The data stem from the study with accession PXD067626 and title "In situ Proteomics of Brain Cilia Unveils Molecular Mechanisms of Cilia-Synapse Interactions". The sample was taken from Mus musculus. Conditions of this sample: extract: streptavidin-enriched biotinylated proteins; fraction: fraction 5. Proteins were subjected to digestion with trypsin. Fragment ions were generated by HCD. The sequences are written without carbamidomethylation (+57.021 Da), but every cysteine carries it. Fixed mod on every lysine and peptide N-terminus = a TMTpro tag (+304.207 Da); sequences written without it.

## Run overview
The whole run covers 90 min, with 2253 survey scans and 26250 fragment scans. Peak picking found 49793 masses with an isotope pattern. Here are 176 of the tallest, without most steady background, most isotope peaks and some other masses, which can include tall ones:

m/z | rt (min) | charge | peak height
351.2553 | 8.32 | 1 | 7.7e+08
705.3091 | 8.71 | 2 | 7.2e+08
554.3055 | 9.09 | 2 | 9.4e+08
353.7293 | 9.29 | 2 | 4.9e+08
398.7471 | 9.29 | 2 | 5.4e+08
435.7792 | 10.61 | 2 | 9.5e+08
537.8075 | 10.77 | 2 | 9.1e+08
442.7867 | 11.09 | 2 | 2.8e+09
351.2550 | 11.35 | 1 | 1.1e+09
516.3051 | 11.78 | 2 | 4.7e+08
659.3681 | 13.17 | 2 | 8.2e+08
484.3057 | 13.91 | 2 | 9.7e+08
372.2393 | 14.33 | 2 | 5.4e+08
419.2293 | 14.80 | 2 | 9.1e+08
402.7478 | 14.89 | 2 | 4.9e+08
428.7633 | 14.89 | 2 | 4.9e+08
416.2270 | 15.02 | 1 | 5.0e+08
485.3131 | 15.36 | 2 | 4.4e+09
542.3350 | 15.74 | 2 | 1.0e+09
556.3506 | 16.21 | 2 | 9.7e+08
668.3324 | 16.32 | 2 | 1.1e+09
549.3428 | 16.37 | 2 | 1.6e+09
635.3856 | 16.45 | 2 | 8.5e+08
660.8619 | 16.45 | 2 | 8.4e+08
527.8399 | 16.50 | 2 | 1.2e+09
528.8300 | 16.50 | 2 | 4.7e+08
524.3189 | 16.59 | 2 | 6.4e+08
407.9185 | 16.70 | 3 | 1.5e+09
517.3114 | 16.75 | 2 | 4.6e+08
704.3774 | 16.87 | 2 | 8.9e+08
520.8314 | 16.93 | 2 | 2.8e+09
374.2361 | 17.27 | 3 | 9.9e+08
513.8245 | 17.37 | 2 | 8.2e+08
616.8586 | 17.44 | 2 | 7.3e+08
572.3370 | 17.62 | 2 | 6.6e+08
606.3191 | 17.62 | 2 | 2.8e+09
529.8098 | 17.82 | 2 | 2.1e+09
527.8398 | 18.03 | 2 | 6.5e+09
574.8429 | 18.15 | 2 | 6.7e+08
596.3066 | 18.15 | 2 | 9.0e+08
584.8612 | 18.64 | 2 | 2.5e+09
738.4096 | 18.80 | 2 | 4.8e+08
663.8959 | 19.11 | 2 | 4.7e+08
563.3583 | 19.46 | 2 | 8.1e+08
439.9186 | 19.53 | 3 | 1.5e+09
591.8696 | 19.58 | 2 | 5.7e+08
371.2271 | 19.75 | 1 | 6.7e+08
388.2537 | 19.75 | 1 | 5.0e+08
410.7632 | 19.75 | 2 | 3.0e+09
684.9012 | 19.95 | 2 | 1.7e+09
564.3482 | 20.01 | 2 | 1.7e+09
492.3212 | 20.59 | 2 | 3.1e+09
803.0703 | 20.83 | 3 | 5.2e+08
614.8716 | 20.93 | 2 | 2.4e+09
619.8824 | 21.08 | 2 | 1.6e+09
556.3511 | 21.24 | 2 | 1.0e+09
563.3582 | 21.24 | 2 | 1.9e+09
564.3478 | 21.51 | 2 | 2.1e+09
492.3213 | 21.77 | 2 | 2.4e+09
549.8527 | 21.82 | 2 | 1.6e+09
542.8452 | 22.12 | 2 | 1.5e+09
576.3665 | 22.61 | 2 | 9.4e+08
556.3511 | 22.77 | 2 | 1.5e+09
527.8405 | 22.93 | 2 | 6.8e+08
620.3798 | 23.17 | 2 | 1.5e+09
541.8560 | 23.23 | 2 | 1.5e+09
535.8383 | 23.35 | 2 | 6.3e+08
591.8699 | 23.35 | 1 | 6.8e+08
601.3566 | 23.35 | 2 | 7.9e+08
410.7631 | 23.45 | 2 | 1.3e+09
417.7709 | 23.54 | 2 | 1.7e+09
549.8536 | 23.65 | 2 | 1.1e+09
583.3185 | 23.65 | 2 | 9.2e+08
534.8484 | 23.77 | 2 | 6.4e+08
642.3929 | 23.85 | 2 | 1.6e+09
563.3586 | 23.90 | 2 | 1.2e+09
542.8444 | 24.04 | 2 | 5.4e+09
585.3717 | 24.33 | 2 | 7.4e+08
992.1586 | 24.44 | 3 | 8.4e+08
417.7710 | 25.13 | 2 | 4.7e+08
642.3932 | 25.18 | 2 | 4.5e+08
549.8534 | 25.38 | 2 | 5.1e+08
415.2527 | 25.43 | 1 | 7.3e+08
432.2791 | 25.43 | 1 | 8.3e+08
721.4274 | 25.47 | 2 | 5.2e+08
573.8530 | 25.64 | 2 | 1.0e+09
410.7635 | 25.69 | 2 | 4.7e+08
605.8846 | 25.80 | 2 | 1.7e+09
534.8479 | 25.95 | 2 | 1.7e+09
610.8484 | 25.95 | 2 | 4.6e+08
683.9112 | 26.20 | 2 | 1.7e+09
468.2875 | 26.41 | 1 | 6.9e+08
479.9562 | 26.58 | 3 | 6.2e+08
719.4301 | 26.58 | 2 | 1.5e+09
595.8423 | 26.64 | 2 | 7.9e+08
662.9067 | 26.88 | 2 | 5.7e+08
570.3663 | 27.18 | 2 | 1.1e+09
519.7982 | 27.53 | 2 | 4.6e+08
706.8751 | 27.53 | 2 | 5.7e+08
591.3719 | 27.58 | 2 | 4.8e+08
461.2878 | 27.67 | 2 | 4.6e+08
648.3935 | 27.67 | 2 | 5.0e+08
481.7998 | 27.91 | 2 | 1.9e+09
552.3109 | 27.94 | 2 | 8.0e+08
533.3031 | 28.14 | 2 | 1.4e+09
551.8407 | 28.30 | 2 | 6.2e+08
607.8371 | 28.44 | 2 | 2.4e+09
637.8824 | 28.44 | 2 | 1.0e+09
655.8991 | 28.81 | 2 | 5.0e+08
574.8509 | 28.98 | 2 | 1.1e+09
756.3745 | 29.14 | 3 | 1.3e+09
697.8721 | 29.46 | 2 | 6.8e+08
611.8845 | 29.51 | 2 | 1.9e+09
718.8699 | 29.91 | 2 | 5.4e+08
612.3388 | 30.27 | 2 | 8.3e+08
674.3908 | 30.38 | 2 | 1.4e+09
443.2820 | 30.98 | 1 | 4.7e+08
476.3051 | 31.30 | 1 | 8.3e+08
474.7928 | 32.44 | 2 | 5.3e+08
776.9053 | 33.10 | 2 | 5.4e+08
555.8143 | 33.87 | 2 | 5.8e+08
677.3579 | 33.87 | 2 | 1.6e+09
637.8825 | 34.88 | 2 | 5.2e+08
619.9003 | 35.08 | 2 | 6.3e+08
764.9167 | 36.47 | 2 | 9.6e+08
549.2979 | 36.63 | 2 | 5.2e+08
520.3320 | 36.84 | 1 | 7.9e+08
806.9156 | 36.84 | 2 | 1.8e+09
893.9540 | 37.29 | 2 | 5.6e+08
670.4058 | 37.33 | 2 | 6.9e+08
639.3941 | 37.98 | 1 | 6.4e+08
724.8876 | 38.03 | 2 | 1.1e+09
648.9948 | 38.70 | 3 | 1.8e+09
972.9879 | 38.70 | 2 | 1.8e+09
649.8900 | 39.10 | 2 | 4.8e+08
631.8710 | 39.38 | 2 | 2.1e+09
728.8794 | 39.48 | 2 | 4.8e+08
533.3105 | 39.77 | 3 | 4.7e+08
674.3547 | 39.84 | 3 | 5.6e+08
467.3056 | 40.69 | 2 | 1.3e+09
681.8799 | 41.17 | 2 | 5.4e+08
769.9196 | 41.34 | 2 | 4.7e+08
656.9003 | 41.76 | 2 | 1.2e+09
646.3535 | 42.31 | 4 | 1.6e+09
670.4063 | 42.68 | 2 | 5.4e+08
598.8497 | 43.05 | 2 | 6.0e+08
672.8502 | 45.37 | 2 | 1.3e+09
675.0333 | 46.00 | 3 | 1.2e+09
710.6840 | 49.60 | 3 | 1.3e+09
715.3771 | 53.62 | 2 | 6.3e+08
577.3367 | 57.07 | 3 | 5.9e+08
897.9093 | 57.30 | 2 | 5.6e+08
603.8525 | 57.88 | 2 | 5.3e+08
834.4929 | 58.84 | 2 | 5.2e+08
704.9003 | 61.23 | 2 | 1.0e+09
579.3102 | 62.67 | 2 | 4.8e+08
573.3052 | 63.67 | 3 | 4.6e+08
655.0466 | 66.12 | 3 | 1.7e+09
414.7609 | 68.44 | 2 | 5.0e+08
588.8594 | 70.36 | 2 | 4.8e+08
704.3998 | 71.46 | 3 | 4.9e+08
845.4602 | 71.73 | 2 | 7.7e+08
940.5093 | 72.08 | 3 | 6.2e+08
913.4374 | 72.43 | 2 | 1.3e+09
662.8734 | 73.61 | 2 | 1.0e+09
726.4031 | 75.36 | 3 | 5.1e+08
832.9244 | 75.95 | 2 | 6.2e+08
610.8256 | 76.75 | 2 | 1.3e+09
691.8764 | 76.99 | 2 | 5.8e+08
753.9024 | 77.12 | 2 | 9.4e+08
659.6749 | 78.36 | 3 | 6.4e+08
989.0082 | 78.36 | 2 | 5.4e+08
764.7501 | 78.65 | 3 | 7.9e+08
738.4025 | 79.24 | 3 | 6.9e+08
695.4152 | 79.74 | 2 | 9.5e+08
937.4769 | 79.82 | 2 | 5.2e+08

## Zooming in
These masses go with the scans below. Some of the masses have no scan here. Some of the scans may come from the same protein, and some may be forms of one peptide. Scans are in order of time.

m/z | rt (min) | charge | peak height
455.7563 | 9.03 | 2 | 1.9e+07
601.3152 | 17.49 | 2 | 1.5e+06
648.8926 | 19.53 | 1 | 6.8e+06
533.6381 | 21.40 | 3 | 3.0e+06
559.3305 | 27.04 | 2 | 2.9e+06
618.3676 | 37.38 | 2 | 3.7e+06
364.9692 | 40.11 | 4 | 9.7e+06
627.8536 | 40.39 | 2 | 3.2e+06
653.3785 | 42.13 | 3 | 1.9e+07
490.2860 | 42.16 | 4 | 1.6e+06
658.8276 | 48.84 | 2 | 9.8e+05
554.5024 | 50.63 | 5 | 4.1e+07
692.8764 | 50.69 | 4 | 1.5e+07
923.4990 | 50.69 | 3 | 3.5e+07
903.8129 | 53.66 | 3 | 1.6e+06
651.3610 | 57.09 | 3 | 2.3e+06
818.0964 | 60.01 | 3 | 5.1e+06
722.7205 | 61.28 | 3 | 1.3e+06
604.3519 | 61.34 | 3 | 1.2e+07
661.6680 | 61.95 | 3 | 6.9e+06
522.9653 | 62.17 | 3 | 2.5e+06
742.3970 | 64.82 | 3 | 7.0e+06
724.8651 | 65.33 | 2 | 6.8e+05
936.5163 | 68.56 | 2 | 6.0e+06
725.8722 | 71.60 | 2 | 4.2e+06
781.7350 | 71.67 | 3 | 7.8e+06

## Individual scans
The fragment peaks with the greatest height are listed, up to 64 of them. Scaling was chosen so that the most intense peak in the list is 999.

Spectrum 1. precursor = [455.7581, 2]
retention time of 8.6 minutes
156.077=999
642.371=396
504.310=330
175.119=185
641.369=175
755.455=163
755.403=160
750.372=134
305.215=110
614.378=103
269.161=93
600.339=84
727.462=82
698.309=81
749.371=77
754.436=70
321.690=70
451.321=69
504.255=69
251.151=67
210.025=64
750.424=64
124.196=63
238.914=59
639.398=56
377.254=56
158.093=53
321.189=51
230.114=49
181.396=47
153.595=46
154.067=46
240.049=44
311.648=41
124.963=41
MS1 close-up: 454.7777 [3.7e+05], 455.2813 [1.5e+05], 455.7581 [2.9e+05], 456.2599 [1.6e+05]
Fragment annotation: no assignments
Proposed sequence: unassigned

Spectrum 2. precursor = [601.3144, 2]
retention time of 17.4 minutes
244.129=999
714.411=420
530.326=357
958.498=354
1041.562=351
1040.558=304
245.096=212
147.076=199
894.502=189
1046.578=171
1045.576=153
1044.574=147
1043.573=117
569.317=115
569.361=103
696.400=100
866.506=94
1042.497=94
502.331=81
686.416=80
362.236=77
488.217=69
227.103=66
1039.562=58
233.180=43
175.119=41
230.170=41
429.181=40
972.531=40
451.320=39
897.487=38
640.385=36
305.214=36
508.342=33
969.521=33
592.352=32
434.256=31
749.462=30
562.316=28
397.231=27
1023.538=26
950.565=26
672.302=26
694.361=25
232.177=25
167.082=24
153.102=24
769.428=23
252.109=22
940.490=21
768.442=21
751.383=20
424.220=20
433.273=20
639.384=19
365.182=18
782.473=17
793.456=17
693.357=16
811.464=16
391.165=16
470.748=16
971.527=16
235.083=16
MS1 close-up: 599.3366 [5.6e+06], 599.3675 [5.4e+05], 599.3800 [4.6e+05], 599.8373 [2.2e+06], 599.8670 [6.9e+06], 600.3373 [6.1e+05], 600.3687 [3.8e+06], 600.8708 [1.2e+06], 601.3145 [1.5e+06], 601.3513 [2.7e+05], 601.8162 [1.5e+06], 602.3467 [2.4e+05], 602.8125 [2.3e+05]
Fragment annotation: 147.076 is y1, 227.103 is y2-NH3, 244.129 is y2, 245.096 is internal PM[+15.9949], 305.214 is intact tag, 362.236 is b1, 391.165 is y3, 424.220 is y4-CH4SO, 429.181 is internal PSPM[+15.9949], 488.217 is y4, 502.331 is a3, 530.326 is b3, 569.317 is p-CH4SO^2, 672.302 is y6, 686.416 is a5, 696.400 is b5-H2O, 714.411 is b5, 793.456 is b6-H2O, 811.464 is b6, 894.502 is b7-CH4SO, 940.490 is b7-H2O, 958.498 is b7
Proposed sequence: GPAPSPM[+15.9949]PQ
Match confidence: 99%

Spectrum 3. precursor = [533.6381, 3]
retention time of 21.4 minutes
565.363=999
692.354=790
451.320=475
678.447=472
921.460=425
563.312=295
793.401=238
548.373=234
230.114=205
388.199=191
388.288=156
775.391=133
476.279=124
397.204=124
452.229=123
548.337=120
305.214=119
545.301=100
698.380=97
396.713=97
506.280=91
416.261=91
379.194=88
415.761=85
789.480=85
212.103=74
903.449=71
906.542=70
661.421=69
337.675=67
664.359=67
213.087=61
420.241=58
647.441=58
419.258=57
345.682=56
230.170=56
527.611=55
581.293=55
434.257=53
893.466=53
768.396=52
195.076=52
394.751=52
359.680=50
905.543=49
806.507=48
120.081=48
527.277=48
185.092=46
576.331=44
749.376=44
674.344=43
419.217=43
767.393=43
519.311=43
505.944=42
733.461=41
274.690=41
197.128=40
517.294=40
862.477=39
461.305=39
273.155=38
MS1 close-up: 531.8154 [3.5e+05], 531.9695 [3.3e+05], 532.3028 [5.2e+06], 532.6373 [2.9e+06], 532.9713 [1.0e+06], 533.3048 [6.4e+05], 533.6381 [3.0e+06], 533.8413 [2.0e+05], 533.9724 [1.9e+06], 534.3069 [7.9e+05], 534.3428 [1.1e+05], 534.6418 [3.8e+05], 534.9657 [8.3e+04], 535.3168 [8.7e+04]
Fragment annotation: 212.103 is internal TQ-H2O, 230.114 is internal TQ, 305.214 is intact tag, 419.258 is b1, 451.320 is y1, 476.279 is b2, 545.301 is b3-H2O, 548.337 is y2-NH3, 563.312 is b3, 565.363 is y2, 661.421 is y3-NH3, 664.359 is a4, 674.344 is b4-H2O, 678.447 is y3, 692.354 is b4, 775.391 is b5-H2O, 789.480 is y4-NH3, 793.401 is b5, 806.507 is y4, 893.466 is a6, 903.449 is b6-H2O, 921.460 is b6
Proposed sequence: NGSETQLNK
Match confidence: 99%

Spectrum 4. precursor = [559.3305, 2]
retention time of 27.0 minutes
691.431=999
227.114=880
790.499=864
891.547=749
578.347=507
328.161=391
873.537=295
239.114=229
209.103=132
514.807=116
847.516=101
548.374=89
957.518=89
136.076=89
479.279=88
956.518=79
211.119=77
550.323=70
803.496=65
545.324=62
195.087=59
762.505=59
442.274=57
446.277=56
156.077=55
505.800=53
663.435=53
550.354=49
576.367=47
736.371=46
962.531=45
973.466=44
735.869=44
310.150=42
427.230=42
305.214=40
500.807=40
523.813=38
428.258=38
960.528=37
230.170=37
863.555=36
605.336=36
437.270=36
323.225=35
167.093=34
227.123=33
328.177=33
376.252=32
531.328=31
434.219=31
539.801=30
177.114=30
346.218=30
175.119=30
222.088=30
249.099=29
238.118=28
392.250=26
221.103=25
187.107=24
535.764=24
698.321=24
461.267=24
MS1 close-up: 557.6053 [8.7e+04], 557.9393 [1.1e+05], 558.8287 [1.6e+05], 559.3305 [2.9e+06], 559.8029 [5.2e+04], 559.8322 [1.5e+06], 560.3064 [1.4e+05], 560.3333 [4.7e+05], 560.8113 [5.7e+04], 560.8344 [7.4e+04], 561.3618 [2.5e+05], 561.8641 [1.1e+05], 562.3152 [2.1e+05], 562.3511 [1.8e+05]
Fragment annotation: 187.107 is internal SV, 209.103 is y2-H2O, 211.119 is internal TH-CO, 221.103 is internal TH-H2O, 227.114 is y2, 239.114 is internal TH, 305.214 is intact tag, 310.150 is y3-H2O, 328.161 is y3, 392.250 is b1, 427.230 is y4, 461.267 is b2-H2O, 479.279 is b2, 505.800 is b7-H2O^2, 514.807 is b7^2, 550.323 is p-H2O^2, 550.354 is a3, 578.347 is b3, 663.435 is a4, 691.431 is b4, 762.505 is a5, 790.499 is b5, 863.555 is a6, 873.537 is b6-H2O, 891.547 is b6
Proposed sequence: SSVLVTHA
Match confidence: 99%

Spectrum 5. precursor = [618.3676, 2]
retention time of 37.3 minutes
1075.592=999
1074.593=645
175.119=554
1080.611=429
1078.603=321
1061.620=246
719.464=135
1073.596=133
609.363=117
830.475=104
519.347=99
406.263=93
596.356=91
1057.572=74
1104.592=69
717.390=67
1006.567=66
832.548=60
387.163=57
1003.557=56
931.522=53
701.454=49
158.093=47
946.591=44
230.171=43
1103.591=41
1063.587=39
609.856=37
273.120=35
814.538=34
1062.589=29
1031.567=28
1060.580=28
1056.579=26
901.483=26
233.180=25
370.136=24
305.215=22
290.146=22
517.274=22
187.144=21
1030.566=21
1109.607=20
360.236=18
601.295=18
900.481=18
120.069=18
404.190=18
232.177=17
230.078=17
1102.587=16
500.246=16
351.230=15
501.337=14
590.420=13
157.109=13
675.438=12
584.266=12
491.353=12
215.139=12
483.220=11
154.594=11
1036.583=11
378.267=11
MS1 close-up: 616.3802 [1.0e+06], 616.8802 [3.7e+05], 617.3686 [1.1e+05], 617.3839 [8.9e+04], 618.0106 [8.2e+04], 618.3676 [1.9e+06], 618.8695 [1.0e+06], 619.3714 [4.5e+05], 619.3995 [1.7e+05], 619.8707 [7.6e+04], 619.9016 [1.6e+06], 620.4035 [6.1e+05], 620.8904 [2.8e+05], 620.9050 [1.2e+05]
Fragment annotation: 157.109 is y1-H2O, 158.093 is y1-NH3, 175.119 is y1, 273.120 is y2-NH3, 290.146 is y2, 305.215 is intact tag, 378.267 is a1, 387.163 is y3-NH3, 404.190 is y3, 406.263 is b1, 491.353 is a2, 500.246 is y4-NH3, 501.337 is b2-H2O, 517.274 is y4, 519.347 is b2, 590.420 is a3, 601.295 is y5-NH3, 609.363 is p-H2O^2, 609.856 is p-NH3^2, 701.454 is b4-H2O, 717.390 is y6, 719.464 is b4, 814.538 is b5-H2O, 830.475 is y7, 832.548 is b5, 946.591 is b6, 1061.620 is b7
Proposed sequence: TIVTLNDR
Match confidence: 99%

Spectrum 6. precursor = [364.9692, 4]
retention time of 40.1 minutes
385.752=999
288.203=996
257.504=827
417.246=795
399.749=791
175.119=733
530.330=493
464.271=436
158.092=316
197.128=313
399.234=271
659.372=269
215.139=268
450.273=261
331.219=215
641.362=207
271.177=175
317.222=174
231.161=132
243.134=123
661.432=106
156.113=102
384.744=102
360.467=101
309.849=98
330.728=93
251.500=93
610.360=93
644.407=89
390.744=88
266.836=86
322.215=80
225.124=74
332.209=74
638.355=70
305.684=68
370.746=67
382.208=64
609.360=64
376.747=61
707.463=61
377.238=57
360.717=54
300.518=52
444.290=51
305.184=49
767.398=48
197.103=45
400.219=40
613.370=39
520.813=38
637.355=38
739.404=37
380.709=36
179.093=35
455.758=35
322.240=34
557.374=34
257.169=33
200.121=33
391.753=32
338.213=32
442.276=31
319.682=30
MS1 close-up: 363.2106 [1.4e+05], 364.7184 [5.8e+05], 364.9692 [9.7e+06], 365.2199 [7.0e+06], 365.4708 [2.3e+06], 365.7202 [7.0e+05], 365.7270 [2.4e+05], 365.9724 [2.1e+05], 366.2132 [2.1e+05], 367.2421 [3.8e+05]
Fragment annotation: 158.092 is y1-NH3, 175.119 is y1, 200.121 is y3-H2O^2, 215.139 is internal EL-CO, 225.124 is internal EL-H2O, 231.161 is b1^2, 243.134 is internal EL, 266.836 is b4^3, 271.177 is y2-NH3, 288.203 is y2, 309.849 is b5^3, 322.215 is b3-H2O^2, 331.219 is b3^2, 360.467 is p-H2O^4, 360.717 is p-H2O^4+i, 390.744 is b4-H2O^2, 399.234 is y3-H2O, 399.749 is b4^2, 400.219 is y3-NH3, 417.246 is y3, 455.758 is b5-NH3^2, 464.271 is b5^2, 520.813 is b6^2, 530.330 is y4, 557.374 is b2-NH3, 641.362 is y5-H2O, 644.407 is b3-NH3, 659.372 is y5, 661.432 is b3
Proposed sequence: RLSHELELR
Match confidence: 99%

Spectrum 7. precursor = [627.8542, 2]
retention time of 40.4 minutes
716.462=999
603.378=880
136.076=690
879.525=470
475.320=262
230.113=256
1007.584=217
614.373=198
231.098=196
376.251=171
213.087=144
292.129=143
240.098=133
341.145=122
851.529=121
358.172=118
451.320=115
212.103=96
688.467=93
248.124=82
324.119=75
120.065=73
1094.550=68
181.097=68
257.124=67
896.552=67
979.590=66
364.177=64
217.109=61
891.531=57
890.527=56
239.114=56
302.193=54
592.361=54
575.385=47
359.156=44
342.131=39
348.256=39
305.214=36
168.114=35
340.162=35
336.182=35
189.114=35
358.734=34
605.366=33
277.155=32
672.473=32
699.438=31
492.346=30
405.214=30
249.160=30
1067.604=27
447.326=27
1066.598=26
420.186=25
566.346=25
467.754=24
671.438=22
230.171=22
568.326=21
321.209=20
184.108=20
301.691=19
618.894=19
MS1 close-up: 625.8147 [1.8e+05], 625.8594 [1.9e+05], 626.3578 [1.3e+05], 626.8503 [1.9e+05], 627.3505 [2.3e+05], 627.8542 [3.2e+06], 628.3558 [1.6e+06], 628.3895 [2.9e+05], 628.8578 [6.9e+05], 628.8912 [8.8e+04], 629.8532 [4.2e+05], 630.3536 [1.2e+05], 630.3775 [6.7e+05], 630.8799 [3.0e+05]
Fragment annotation: 120.065 is y1, 136.076 is Imm-Y, 230.113 is y2-H2O, 231.098 is y2-NH3, 248.124 is y2, 249.160 is internal LY-CO, 257.124 is internal QQ, 277.155 is internal LY, 292.129 is internal YQ, 305.214 is intact tag, 348.256 is a1, 358.172 is y3-H2O, 359.156 is y3-NH3, 376.251 is b1, 405.214 is internal QLY, 420.186 is internal YQQ, 447.326 is a2, 475.320 is b2, 575.385 is a3, 603.378 is b3, 688.467 is a4, 699.438 is b4-NH3, 716.462 is b4, 851.529 is a5, 879.525 is b5, 979.590 is a6, 1007.584 is b6
Proposed sequence: AVQLYQQT
Match confidence: 99%

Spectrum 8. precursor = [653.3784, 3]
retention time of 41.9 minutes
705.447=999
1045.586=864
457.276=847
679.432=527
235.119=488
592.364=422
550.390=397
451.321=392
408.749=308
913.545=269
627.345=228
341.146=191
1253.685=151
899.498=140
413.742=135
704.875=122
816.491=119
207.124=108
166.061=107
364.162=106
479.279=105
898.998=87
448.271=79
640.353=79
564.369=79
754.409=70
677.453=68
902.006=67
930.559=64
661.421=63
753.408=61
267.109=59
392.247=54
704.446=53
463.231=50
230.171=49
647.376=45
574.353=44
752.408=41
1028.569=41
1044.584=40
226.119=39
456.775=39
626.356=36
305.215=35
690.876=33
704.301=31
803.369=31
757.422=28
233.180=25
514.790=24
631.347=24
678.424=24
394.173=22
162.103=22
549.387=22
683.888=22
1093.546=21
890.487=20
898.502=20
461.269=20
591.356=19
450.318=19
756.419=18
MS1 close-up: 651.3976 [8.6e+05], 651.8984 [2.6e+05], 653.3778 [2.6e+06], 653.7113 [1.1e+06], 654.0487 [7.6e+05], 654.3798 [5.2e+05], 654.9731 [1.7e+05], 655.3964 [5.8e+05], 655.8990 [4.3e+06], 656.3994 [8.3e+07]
Fragment annotation: 207.124 is internal PH-CO, 226.119 is internal PQ, 235.119 is internal PH, 267.109 is internal HE, 305.215 is intact tag, 341.146 is internal PQD, 364.162 is internal PHE, 392.247 is b1, 408.749 is y4^2, 448.271 is y5-H2O^2, 451.321 is y1, 457.276 is y5^2, 461.269 is b2-H2O, 463.231 is internal PHEV, 479.279 is b2, 514.790 is y6^2, 550.390 is y2, 564.369 is a3, 574.353 is b3-H2O, 592.364 is b3, 627.345 is y8^2, 631.347 is b9-H2O^2, 640.353 is b9^2, 647.376 is p-H2O^3, 661.421 is y3-H2O, 677.453 is a4, 679.432 is y3, 683.888 is y9^2, 704.301 is internal PQDPHE, 704.875 is b10^2, 705.447 is b4, 754.409 is b11^2, 816.491 is y4, 913.545 is y5, 930.559 is b6, 1028.569 is y6, 1045.586 is b7, 1253.685 is y8
Proposed sequence: SSIIPQDPHEVK
Match confidence: 99%

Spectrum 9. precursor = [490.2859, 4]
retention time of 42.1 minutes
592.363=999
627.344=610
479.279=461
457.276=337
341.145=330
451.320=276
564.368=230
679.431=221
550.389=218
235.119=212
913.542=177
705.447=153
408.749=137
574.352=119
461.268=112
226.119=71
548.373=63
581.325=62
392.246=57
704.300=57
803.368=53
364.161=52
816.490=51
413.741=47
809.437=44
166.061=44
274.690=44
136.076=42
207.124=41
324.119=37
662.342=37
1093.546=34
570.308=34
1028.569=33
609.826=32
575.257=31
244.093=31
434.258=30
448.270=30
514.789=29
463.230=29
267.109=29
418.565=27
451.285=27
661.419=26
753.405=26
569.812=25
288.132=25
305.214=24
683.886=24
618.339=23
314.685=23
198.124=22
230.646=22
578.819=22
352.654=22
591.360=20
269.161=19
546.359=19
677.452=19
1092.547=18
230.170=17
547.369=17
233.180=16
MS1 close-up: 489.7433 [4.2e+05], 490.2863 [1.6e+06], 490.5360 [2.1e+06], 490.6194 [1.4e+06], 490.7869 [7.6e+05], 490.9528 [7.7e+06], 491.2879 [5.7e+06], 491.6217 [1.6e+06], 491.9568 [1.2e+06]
Same neutral mass as scan 8, in a different charge state and at about the same time. Recurring here: scan 8's y4, y4^2, y5, y5^2, y6, y6^2, y8^2 and y9^2.
Fragment annotation: 198.124 is internal PQ-CO, 207.124 is internal PH-CO, 226.119 is internal PQ, 235.119 is internal PH, 244.093 is internal QD, 267.109 is internal HE, 305.214 is intact tag, 341.145 is internal PQD, 364.161 is internal PHE, 392.246 is b1, 408.749 is y4^2, 418.565 is y8^3, 448.270 is y5-H2O^2, 451.285 is a2, 451.320 is y1, 457.276 is y5^2, 461.268 is b2-H2O, 463.230 is internal PHEV, 479.279 is b2, 514.789 is y6^2, 550.389 is y2, 564.368 is a3, 569.812 is y7-H2O^2, 570.308 is y7-NH3^2, 574.352 is b3-H2O, 575.257 is internal PQDPH, 578.819 is y7^2, 592.363 is b3, 618.339 is y8-H2O^2, 627.344 is y8^2, 661.419 is y3-H2O, 677.452 is a4, 679.431 is y3, 683.886 is y9^2, 704.300 is internal PQDPHE, 705.447 is b4, 816.490 is y4, 913.542 is y5, 1028.569 is y6
Proposed sequence: SSIIPQDPHEVK
Match confidence: 99%

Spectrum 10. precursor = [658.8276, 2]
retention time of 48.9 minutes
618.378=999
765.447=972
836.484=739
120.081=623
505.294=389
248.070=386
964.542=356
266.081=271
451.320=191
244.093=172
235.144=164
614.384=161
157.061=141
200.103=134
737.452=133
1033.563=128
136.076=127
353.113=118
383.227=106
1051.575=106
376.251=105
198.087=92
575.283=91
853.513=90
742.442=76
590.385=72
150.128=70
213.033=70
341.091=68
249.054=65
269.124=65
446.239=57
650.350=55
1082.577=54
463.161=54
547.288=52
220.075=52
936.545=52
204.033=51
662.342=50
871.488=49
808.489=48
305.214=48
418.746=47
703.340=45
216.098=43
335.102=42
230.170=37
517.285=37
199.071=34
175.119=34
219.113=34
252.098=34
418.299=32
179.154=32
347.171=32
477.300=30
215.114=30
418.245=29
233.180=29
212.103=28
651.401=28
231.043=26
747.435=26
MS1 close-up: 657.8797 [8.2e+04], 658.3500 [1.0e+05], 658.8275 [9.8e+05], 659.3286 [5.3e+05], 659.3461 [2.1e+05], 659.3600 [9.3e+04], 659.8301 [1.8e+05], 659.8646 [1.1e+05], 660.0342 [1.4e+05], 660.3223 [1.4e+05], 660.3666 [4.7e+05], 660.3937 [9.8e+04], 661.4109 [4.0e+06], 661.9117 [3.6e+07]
Fragment annotation: 120.081 is Imm-F, 198.087 is internal QS-H2O, 200.103 is internal AQ, 216.098 is internal QS, 219.113 is internal FA, 248.070 is y2-H2O, 266.081 is y2, 305.214 is intact tag, 335.102 is y3-H2O, 347.171 is internal FAQ, 353.113 is y3, 376.251 is b1, 463.161 is y4-H2O, 477.300 is a2, 505.294 is b2, 590.385 is a3, 618.378 is b3, 737.452 is a4, 747.435 is b4-H2O, 765.447 is b4, 808.489 is a5, 836.484 is b5, 936.545 is a6, 964.542 is b6, 1033.563 is b7-H2O, 1051.575 is b7
Proposed sequence: AELFAQSCS
Match confidence: 99%

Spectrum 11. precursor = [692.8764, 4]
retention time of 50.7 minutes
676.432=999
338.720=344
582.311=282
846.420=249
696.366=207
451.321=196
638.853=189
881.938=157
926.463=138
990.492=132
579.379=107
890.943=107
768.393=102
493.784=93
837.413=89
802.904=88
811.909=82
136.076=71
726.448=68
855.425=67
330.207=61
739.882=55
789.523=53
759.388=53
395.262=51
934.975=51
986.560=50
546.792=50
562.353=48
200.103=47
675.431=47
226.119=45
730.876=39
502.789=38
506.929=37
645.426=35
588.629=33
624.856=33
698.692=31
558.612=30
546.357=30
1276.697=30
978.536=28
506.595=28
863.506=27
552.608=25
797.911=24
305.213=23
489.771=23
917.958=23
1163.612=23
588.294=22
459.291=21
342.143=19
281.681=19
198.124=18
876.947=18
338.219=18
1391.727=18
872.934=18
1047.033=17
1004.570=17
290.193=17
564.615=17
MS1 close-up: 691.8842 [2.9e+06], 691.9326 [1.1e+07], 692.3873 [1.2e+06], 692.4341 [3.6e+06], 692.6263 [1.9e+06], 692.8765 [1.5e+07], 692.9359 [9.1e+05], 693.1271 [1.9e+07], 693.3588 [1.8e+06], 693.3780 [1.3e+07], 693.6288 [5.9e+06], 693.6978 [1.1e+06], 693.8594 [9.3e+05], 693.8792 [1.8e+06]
Fragment annotation: 198.124 is internal PQ-CO, 200.103 is internal AQ, 226.119 is internal PQ, 281.681 is y2-NH3^2, 290.193 is y2^2, 305.213 is intact tag, 330.207 is y3-NH3^2, 338.720 is y3^2, 395.262 is y4^2, 451.321 is y1, 459.291 is b2, 489.771 is b7^2, 546.792 is b8^2, 562.353 is y2-NH3, 579.379 is y2, 582.311 is b9^2, 638.853 is b10^2, 676.432 is y3, 696.366 is b11^2, 726.448 is b5, 730.876 is b12-H2O^2, 739.882 is b12^2, 759.388 is b13-H2O^2, 768.393 is b13^2, 789.523 is y4, 802.904 is b14-H2O^2, 811.909 is b14^2, 846.420 is b15-H2O^2, 855.425 is b15^2, 863.506 is b6, 881.938 is b16-H2O^2, 890.943 is b16^2, 917.958 is b17-NH3^2, 926.463 is b17^2, 978.536 is b7, 990.492 is b18^2, 1047.033 is b19^2, 1163.612 is b9, 1276.697 is b10, 1391.727 is b11
Proposed sequence: PGPGLHDNAIDSGSSAAQLPQK
Match confidence: 99%

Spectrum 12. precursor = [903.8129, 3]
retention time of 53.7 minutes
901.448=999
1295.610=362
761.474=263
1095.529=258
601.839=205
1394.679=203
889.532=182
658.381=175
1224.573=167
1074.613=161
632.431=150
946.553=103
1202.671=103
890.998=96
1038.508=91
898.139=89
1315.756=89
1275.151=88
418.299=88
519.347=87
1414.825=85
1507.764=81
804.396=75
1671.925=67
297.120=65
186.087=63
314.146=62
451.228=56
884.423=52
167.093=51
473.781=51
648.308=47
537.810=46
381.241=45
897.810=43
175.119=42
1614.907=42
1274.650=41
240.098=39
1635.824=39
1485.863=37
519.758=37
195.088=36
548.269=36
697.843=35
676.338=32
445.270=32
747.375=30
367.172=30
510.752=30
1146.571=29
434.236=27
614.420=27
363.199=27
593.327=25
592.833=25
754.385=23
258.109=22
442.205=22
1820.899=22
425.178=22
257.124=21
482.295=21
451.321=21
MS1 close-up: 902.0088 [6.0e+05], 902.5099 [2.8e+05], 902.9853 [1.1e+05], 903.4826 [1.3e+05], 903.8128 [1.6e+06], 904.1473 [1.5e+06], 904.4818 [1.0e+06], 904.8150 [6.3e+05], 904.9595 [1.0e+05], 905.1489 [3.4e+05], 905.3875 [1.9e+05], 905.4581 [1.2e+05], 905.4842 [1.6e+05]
Fragment annotation: 167.093 is internal GH-CO, 175.119 is y1, 186.087 is internal QG, 195.088 is internal GH, 240.098 is internal EQ-H2O, 257.124 is internal QQ, 258.109 is internal EQ, 314.146 is internal QGQ, 363.199 is y3, 418.299 is b1, 434.236 is y4, 442.205 is internal QGQQ, 451.228 is y9^2, 510.752 is y10-H2O^2, 519.347 is b2, 519.758 is y10^2, 548.269 is y11^2, 614.420 is b3-H2O, 632.431 is b3, 648.308 is y13^2, 676.338 is y6, 697.843 is y14^2, 747.375 is y7, 754.385 is y15^2, 761.474 is b4, 804.396 is y8, 884.423 is y9-NH3, 889.532 is b5, 897.810 is p-H2O^3, 898.139 is p-NH3^3, 901.448 is y9, 946.553 is b6, 1038.508 is y10, 1074.613 is b7, 1095.529 is y11, 1146.571 is y22^2, 1202.671 is b8, 1224.573 is y12, 1295.610 is y13, 1315.756 is b9, 1394.679 is y14, 1414.825 is b10, 1485.863 is b11, 1507.764 is y15, 1614.907 is b12, 1635.824 is y16, 1671.925 is b13, 1820.899 is y18
Proposed sequence: LTLEQGQQLVAEGHPGANQASTR
Match confidence: 99%

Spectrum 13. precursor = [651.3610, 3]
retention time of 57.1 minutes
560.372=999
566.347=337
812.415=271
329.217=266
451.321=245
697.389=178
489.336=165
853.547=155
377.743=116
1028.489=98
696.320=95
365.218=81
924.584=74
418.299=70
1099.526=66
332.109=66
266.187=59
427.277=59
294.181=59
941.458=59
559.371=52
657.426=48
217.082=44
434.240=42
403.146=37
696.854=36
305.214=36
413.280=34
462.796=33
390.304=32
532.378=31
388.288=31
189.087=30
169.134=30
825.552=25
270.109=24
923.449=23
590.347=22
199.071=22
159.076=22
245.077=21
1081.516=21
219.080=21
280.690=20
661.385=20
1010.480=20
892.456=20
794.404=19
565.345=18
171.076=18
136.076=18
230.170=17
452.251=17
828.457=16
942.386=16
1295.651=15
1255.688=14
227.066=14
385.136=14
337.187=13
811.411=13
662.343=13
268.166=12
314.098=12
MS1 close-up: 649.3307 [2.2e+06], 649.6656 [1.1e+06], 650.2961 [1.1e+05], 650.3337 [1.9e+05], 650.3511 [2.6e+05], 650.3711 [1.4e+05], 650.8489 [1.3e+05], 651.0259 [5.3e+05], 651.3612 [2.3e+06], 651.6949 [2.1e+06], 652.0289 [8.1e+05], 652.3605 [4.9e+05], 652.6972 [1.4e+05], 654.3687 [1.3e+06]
Fragment annotation: 159.076 is internal AS, 189.087 is internal SE-CO, 199.071 is internal SE-H2O, 217.082 is internal SE, 227.066 is internal ED-H2O, 245.077 is internal ED, 268.166 is internal PVA, 294.181 is internal PPV, 305.214 is intact tag, 314.098 is internal SED-H2O, 332.109 is internal SED, 337.187 is internal AAPP, 365.218 is internal APPV, 390.304 is a1, 403.146 is internal ASED, 418.299 is b1, 451.321 is y1, 452.251 is internal PPVAS, 489.336 is b2, 532.378 is a3, 560.372 is b3, 566.347 is y2, 657.426 is b4, 696.854 is y10^2, 697.389 is y3, 794.404 is y4-H2O, 812.415 is y4, 825.552 is a6, 853.547 is b6, 923.449 is y5-H2O, 924.584 is b7, 941.458 is y5, 1010.480 is y6-H2O, 1028.489 is y6, 1081.516 is y7-H2O, 1099.526 is y7, 1255.688 is b10, 1295.651 is y9
Proposed sequence: IAAPPVASEDMDK
Match confidence: 99%

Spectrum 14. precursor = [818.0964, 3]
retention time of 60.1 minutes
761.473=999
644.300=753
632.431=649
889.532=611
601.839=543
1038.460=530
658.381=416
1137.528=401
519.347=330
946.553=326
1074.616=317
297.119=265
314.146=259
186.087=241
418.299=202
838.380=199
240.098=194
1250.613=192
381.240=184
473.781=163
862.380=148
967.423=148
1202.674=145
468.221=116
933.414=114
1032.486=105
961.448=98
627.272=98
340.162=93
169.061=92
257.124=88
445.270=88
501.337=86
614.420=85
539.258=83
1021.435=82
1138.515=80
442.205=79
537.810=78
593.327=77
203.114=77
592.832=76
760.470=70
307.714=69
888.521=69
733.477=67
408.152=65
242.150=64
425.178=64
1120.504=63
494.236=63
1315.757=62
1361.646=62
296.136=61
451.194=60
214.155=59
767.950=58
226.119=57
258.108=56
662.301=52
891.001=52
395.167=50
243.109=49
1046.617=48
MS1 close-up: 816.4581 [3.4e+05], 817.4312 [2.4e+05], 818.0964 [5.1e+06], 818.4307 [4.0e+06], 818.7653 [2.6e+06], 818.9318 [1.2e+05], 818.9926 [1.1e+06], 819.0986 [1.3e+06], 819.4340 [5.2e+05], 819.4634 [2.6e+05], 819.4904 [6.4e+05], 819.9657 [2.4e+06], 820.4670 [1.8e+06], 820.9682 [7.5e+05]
Relative to scan 12, this peptide measures about 257.15 Da lighter. The peaks in common include scan 12's b2, b3, b4, b5, b6, b7, b8 and b9. Shifted by that mass: scan 12's y9 to 644.300 (y7 here), y11 to 838.380 (y9 here), y12 to 967.423 (y10 here), y13 to 1038.460 (y11 here), y14 to 1137.528 (y12 here).
Fragment annotation: 186.087 is internal QG, 214.155 is internal QL-CO, 226.119 is internal PGA, 240.098 is internal EQ-H2O, 242.150 is internal QL, 243.109 is internal NQ, 257.124 is internal QQ, 258.108 is internal EQ, 314.146 is internal QGQ, 340.162 is internal PGAN, 395.167 is internal AEGH, 418.299 is b1, 442.205 is internal QGQQ, 468.221 is internal PGANQ, 501.337 is b2-H2O, 519.347 is b2, 539.258 is internal PGANQA, 614.420 is b3-H2O, 627.272 is y7-NH3, 632.431 is b3, 644.300 is y7, 733.477 is a4, 761.473 is b4, 838.380 is y9, 889.532 is b5, 946.553 is b6, 967.423 is y10, 1021.435 is y11-NH3, 1038.460 is y11, 1046.617 is a7, 1074.616 is b7, 1120.504 is y12-NH3, 1137.528 is y12, 1202.674 is b8, 1250.613 is y13, 1315.757 is b9, 1361.646 is y14-NH3
Proposed sequence: LTLEQGQQLVAEGHPGANQAS
Match confidence: 99%

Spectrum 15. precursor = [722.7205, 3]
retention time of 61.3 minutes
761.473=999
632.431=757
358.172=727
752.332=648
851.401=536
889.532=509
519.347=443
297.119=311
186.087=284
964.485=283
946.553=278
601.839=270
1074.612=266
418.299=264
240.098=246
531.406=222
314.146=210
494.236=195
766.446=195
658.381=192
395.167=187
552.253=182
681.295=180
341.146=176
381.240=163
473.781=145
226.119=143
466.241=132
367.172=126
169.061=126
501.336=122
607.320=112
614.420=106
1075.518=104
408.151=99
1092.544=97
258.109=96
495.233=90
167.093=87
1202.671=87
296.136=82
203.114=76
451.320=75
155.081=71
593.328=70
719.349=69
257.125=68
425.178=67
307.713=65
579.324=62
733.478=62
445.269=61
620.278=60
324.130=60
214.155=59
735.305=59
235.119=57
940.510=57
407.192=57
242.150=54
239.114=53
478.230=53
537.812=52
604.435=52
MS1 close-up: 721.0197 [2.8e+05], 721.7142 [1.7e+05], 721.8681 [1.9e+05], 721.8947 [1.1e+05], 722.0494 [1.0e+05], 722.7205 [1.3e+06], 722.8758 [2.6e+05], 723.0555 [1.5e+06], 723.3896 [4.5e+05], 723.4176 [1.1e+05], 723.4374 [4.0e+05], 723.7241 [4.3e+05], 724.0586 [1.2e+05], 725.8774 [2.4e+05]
Compared with scan 14, this peptide measures about 286.13 Da lighter. The peaks in common include that scan's b1, b2, b3, b4, b5, b6, b7 and b8. Moved by the same mass: scan 14's y7 to 358.172 (y4 here), y9 to 552.253 (y6 here), y10 to 681.295 (y7 here), y11 to 752.332 (y8 here), y12 to 851.401 (y9 here).
Fragment annotation: 155.081 is internal PG, 186.087 is y2-H2O, 214.155 is internal QL-CO, 226.119 is internal PGA, 235.119 is internal HP, 240.098 is internal EQ-H2O, 242.150 is internal QL, 257.125 is internal QQ, 258.109 is internal EQ, 314.146 is internal QGQ, 324.130 is internal EGH, 358.172 is y4, 395.167 is internal AEGH, 418.299 is b1, 495.233 is y5, 501.336 is b2-H2O, 519.347 is b2, 552.253 is y6, 604.435 is a3, 614.420 is b3-H2O, 632.431 is b3, 681.295 is y7, 733.478 is a4, 735.305 is y8-NH3, 752.332 is y8, 761.473 is b4, 851.401 is y9, 889.532 is b5, 946.553 is b6, 964.485 is y10, 1074.612 is b7, 1075.518 is y11-NH3, 1092.544 is y11, 1202.671 is b8
Proposed sequence: LTLEQGQQLVAEGHPGAN
Match confidence: 99%

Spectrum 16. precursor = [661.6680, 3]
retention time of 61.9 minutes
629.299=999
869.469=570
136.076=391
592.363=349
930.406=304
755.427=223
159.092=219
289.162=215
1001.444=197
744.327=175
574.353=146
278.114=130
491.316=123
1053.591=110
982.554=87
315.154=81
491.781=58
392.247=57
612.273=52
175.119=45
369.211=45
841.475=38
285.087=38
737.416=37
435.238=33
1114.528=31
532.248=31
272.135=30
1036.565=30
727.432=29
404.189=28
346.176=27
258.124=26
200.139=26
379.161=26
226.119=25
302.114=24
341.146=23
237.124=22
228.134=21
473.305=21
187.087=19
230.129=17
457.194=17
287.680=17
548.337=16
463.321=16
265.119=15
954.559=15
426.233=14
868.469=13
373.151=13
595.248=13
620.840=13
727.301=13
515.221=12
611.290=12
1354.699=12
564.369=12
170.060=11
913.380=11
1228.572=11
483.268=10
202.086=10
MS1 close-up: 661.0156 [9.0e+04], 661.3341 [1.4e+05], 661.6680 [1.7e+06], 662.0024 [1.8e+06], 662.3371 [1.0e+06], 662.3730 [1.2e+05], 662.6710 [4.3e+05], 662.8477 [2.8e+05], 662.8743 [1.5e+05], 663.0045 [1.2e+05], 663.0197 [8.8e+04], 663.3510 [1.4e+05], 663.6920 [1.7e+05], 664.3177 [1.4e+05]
Fragment annotation: 136.076 is Imm-Y, 159.092 is Imm-W, 175.119 is y1, 200.139 is internal NL-CO, 226.119 is internal PQ, 228.134 is internal NL, 230.129 is internal AW-CO, 237.124 is internal TY-CO, 258.124 is internal AW, 265.119 is internal TY, 272.135 is y2-NH3, 278.114 is internal YN, 289.162 is y2, 302.114 is internal WD, 315.154 is y5^2, 341.146 is internal DPQ, 373.151 is internal AWD, 379.161 is internal TYN, 392.247 is b1, 404.189 is y3, 457.194 is y7-NH3^2, 463.321 is a2, 473.305 is b2-H2O, 491.316 is b2, 515.221 is y4-NH3, 532.248 is y4, 564.369 is a3, 574.353 is b3-H2O, 592.363 is b3, 611.290 is y5-H2O, 612.273 is y5-NH3, 629.299 is y5, 727.301 is y6-NH3, 727.432 is a4, 737.416 is b4-H2O, 744.327 is y6, 755.427 is b4, 841.475 is a5, 869.469 is b5, 913.380 is y7-NH3, 930.406 is y7, 954.559 is a6, 982.554 is b6, 1001.444 is y8, 1036.565 is b7-NH3, 1053.591 is b7, 1114.528 is y9, 1228.572 is y10, 1354.699 is b9
Proposed sequence: SVTYNLAWDPQDNR
Match confidence: 99%

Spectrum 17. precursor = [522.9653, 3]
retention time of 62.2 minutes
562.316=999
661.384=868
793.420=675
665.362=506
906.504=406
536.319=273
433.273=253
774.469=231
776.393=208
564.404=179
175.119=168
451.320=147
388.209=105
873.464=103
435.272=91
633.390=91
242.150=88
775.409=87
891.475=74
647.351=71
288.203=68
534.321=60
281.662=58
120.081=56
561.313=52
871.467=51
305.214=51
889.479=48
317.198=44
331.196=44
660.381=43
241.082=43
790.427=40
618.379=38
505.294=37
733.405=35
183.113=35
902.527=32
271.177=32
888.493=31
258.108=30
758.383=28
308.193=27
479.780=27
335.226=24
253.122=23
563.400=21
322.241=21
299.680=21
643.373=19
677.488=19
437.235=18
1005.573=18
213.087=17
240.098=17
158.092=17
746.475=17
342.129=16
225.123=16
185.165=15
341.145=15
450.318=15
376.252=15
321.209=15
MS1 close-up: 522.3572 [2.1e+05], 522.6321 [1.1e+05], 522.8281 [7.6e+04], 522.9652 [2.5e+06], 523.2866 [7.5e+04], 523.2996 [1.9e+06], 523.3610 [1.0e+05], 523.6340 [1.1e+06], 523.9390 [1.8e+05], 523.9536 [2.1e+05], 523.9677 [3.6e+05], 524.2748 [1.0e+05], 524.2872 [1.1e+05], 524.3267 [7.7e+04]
Fragment annotation: 120.081 is Imm-F, 158.092 is y1-NH3, 175.119 is y1, 240.098 is internal QE-H2O, 242.150 is internal LQ, 258.108 is internal QE, 271.177 is y2-NH3, 288.203 is y2, 305.214 is intact tag, 388.209 is y6-H2O^2, 433.273 is b1, 435.272 is y3, 534.321 is a2, 536.319 is y4, 562.316 is b2, 633.390 is a3, 643.373 is b3-H2O, 647.351 is y5-H2O, 661.384 is b3, 665.362 is y5, 746.475 is a4, 774.469 is b4, 775.409 is y6-H2O, 776.393 is y6-NH3, 793.420 is y6, 888.493 is y7-H2O, 889.479 is y7-NH3, 902.527 is b5, 906.504 is y7, 1005.573 is y8
Proposed sequence: QEVLQETFIR
Match confidence: 99%

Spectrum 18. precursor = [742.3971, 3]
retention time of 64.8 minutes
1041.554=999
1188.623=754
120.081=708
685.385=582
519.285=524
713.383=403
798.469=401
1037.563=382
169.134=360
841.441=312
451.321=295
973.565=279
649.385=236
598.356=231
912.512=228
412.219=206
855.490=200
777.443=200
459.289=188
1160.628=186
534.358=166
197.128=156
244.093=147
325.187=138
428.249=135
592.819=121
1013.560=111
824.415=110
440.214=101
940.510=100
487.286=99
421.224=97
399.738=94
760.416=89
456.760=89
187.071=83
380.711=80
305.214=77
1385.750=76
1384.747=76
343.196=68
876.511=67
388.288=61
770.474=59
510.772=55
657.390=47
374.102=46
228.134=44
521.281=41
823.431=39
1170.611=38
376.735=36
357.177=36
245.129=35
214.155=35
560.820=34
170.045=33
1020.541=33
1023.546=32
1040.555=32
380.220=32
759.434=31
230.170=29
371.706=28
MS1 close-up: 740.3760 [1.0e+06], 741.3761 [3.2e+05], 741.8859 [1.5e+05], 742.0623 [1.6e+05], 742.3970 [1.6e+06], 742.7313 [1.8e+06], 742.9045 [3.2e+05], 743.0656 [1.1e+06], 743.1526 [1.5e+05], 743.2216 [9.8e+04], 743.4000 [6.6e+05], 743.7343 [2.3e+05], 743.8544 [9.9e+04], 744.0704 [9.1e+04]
Fragment annotation: 120.081 is Imm-F, 169.134 is internal PV-CO, 187.071 is internal GE, 197.128 is internal PV, 228.134 is internal VQ, 244.093 is internal QD, 245.129 is internal FP, 305.214 is intact tag, 325.187 is internal PVQ, 357.177 is internal ELGG, 412.219 is y4-H2O^2, 421.224 is y4^2, 440.214 is internal PVQD, 451.321 is y1, 459.289 is b2, 487.286 is y6-CH4SO^2, 510.772 is y6-NH3^2, 519.285 is y6^2, 534.358 is y2-CH4SO, 560.820 is y7-CH4SO^2, 592.819 is y7^2, 598.356 is y2, 649.385 is y3-CH4SO, 657.390 is a4, 685.385 is b4, 713.383 is y3, 770.474 is a5, 777.443 is y4-CH4SO, 798.469 is b5, 823.431 is y4-H2O, 824.415 is y4-NH3, 841.441 is y4, 855.490 is b6, 876.511 is y5-CH4SO, 912.512 is b7, 940.510 is y5, 973.565 is y6-CH4SO, 1013.560 is a8, 1020.541 is y6-NH3, 1023.546 is b8-H2O, 1037.563 is y6, 1041.554 is b8, 1160.628 is a9, 1170.611 is b9-H2O, 1188.623 is b9, 1384.747 is b11, 1385.750 is b11+i
Proposed sequence: PGPELGGEFPVQDM[+15.9949]K
Match confidence: 99%

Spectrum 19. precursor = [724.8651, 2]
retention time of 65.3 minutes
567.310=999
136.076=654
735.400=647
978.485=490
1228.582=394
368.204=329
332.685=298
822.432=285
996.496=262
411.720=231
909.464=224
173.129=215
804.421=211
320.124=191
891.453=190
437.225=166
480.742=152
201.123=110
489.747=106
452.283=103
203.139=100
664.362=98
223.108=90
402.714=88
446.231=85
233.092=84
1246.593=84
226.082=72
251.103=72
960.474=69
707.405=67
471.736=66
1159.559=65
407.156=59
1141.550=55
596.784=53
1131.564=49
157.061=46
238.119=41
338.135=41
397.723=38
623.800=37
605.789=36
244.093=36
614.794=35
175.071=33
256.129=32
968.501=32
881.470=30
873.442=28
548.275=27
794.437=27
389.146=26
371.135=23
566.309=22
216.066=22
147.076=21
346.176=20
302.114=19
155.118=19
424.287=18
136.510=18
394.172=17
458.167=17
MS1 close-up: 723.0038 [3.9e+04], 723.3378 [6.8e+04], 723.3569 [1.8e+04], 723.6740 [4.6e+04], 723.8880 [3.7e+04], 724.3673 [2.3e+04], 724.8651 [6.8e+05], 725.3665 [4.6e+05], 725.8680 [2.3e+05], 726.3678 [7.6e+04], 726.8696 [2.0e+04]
Fragment annotation: 136.076 is Imm-Y, 147.076 is internal SS-CO, 157.061 is internal SS-H2O, 173.129 is internal SL-CO, 175.071 is internal SS, 201.123 is internal SL, 203.139 is y2, 223.108 is internal SY-CO, 233.092 is internal SY-H2O, 238.119 is internal PAS-H2O, 251.103 is internal SY, 256.129 is internal PAS, 320.124 is internal SSY-H2O, 338.135 is internal SSY, 424.287 is a1, 452.283 is b1, 567.310 is b2, 664.362 is b3, 707.405 is a4, 735.400 is b4, 794.437 is a5, 804.421 is b5-H2O, 822.432 is b5, 881.470 is a6, 891.453 is b6-H2O, 909.464 is b6, 968.501 is a7, 978.485 is b7-H2O, 996.496 is b7, 1131.564 is a8, 1141.550 is b8-H2O, 1159.559 is b8, 1228.582 is b9-H2O, 1246.593 is b9
Proposed sequence: FDPASSSYSLA
Match confidence: 99%

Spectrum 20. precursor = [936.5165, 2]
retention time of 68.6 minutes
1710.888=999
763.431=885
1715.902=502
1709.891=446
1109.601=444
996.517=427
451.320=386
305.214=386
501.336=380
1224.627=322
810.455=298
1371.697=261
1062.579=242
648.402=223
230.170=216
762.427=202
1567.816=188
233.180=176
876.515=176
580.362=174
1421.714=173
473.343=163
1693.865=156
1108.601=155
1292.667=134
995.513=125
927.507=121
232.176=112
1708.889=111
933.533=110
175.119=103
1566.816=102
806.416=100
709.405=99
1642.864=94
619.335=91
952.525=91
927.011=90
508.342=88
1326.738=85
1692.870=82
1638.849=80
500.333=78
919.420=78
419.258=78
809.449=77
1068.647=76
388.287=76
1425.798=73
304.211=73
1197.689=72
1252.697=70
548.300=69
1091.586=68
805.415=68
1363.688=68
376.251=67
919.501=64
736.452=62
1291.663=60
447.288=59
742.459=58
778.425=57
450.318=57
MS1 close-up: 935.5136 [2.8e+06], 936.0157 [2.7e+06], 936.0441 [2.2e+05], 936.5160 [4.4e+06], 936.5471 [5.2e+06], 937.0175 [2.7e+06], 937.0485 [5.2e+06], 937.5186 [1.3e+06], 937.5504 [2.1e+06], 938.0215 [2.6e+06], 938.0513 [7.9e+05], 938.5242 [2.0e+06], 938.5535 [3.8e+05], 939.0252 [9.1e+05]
Fragment annotation: 305.214 is intact tag, 451.320 is y1, 473.343 is a2, 501.336 is b2, 580.362 is y2, 648.402 is b3, 709.405 is y3, 763.431 is b4, 810.455 is y4, 876.515 is b5, 927.507 is p-H2O^2, 933.533 is b6, 996.517 is y6, 1062.579 is b7, 1091.586 is y7-H2O, 1109.601 is y7, 1224.627 is y8, 1292.667 is b9, 1371.697 is y9, 1421.714 is b10
Proposed sequence: PVFDLGETEEK
Match confidence: 99%

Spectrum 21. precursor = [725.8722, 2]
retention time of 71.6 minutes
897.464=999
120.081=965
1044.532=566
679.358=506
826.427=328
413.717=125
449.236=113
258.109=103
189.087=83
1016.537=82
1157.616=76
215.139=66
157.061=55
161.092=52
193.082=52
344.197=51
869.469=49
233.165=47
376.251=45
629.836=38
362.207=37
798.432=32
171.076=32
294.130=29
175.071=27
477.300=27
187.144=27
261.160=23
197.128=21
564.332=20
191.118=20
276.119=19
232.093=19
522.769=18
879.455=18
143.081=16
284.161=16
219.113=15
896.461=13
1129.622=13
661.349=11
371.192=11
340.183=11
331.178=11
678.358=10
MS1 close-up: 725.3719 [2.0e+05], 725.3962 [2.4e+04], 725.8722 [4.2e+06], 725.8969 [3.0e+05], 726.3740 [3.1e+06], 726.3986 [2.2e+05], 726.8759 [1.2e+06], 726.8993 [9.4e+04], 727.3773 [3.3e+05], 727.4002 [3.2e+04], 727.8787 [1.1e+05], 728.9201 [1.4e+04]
Fragment annotation: 120.081 is Imm-F, 161.092 is internal TS-CO, 171.076 is internal TS-H2O, 175.071 is y2-H2O, 187.144 is internal IT-CO, 189.087 is internal TS, 191.118 is internal FA-CO, 193.082 is y2, 197.128 is internal IT-H2O, 215.139 is internal IT, 219.113 is internal FA, 233.165 is internal FI-CO, 261.160 is internal FI, 276.119 is y3-H2O, 294.130 is y3, 344.197 is internal FIT-H2O, 362.207 is internal FIT, 376.251 is b1, 449.236 is internal FITS, 477.300 is b2, 564.332 is b3, 661.349 is b4-H2O, 679.358 is b4, 798.432 is a5, 826.427 is b5, 869.469 is a6, 879.455 is b6-H2O, 897.464 is b6, 1016.537 is a7, 1044.532 is b7, 1129.622 is a8, 1157.616 is b8
Proposed sequence: ATSDFAFITSS
Match confidence: 99%

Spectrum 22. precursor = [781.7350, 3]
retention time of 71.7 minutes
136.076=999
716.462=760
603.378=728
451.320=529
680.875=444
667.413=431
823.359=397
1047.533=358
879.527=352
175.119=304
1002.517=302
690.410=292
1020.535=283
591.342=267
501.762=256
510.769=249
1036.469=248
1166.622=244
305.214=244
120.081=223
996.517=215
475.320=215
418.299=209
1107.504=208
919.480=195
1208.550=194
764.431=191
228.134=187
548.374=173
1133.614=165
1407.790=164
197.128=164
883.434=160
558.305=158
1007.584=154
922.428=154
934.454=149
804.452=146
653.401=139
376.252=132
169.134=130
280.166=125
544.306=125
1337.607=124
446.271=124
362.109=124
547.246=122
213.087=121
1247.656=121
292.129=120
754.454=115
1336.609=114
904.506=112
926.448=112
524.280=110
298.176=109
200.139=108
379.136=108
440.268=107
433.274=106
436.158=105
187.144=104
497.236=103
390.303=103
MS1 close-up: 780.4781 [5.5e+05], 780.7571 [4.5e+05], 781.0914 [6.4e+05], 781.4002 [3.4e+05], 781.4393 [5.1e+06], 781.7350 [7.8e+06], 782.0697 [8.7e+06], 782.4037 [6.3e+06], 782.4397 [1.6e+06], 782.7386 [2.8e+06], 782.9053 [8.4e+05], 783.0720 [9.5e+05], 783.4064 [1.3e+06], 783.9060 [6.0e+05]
Against scan 7, the neutral mass is about 1088.49 Da heavier. Shared peaks include scan 7's b1, b2, b3, b4, b5 and b6. Moved by the same mass: that scan's y1 to 1208.550 (y10 here), y2 to 1336.609 (y11 here).
Fragment annotation: 120.081 is Imm-F, 136.076 is Imm-Y, 175.119 is y1, 305.214 is intact tag, 376.252 is b1, 475.320 is b2, 547.246 is y4, 603.378 is b3, 716.462 is b4, 823.359 is y6, 879.527 is b5, 922.428 is y7, 1007.584 is b6, 1036.469 is y8, 1107.504 is y9, 1208.550 is y10, 1336.609 is y11, 1337.607 is y11+i
Proposed sequence: AVQLYQQTANVFENEER
Match confidence: 99%

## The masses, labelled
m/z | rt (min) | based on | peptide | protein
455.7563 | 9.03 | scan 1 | unlabelled | -
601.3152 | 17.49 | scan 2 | GPAPSPM[+15.9949]PQ | Sptbn2
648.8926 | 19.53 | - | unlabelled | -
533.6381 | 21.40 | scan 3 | NGSETQLNK | Madd
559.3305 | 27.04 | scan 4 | SSVLVTHA | Dmxl2
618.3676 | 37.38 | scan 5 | TIVTLNDR | Sptbn2
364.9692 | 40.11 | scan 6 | RLSHELELR | Sptbn2
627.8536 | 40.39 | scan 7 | AVQLYQQT | Napg
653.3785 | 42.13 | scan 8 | SSIIPQDPHEVK | Dmxl2
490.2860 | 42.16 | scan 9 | SSIIPQDPHEVK | Dmxl2
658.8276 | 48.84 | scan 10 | AELFAQSCS | Sptbn2
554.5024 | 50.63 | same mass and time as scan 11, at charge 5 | PGPGLHDNAIDSGSSAAQLPQK | Sdc3
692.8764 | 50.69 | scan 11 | PGPGLHDNAIDSGSSAAQLPQK | Sdc3
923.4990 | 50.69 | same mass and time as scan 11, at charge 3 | PGPGLHDNAIDSGSSAAQLPQK | Sdc3
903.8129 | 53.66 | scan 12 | LTLEQGQQLVAEGHPGANQASTR | Sptbn2
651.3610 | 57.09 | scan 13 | IAAPPVASEDMDK | Dmxl2
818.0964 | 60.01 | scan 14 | LTLEQGQQLVAEGHPGANQAS | Sptbn2
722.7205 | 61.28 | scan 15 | LTLEQGQQLVAEGHPGAN | Sptbn2
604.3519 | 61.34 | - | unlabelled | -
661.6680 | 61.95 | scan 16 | SVTYNLAWDPQDNR | Dmxl2
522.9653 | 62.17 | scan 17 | QEVLQETFIR | Dmxl2
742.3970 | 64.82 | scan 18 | PGPELGGEFPVQDM[+15.9949]K | Madd
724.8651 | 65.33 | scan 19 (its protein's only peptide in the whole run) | FDPASSSYSLA | Pigs (rests on one peptide)
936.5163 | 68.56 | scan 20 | PVFDLGETEEK | Madd
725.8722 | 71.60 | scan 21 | ATSDFAFITSS | Dmxl2
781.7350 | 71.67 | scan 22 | AVQLYQQTANVFENEER | Napg

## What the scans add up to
- Scans 2, 5, 6, 10, 12, 14 and 15: 7 peptides of Spectrin beta chain (Sptbn2, Q68FG2). These scans cover residues 324-331, 699-721, 1385-1393, 1572-1580 and 2188-2196 of its 2388 residues.
- Scans 3, 18 and 20: 3 peptides of MAP kinase-activating death domain protein (Madd, Q80U28). These scans cover residues 1144-1154, 1497-1505 and 1534-1548 of its 1577 residues.
- Scans 4, 8, 9, 13, 16, 17 and 21: 6 peptides of DmX-like protein 2 (Dmxl2, Q8BPN8). These scans cover residues 111-124, 205-216, 325-332, 2397-2409, 2617-2626 and 2850-2860 of its 3032 residues.
- Scans 7 and 22: 2 peptides of Gamma-soluble NSF attachment protein (Napg, Q9CWZ7). These scans cover residues 133-149 of its 312 residues.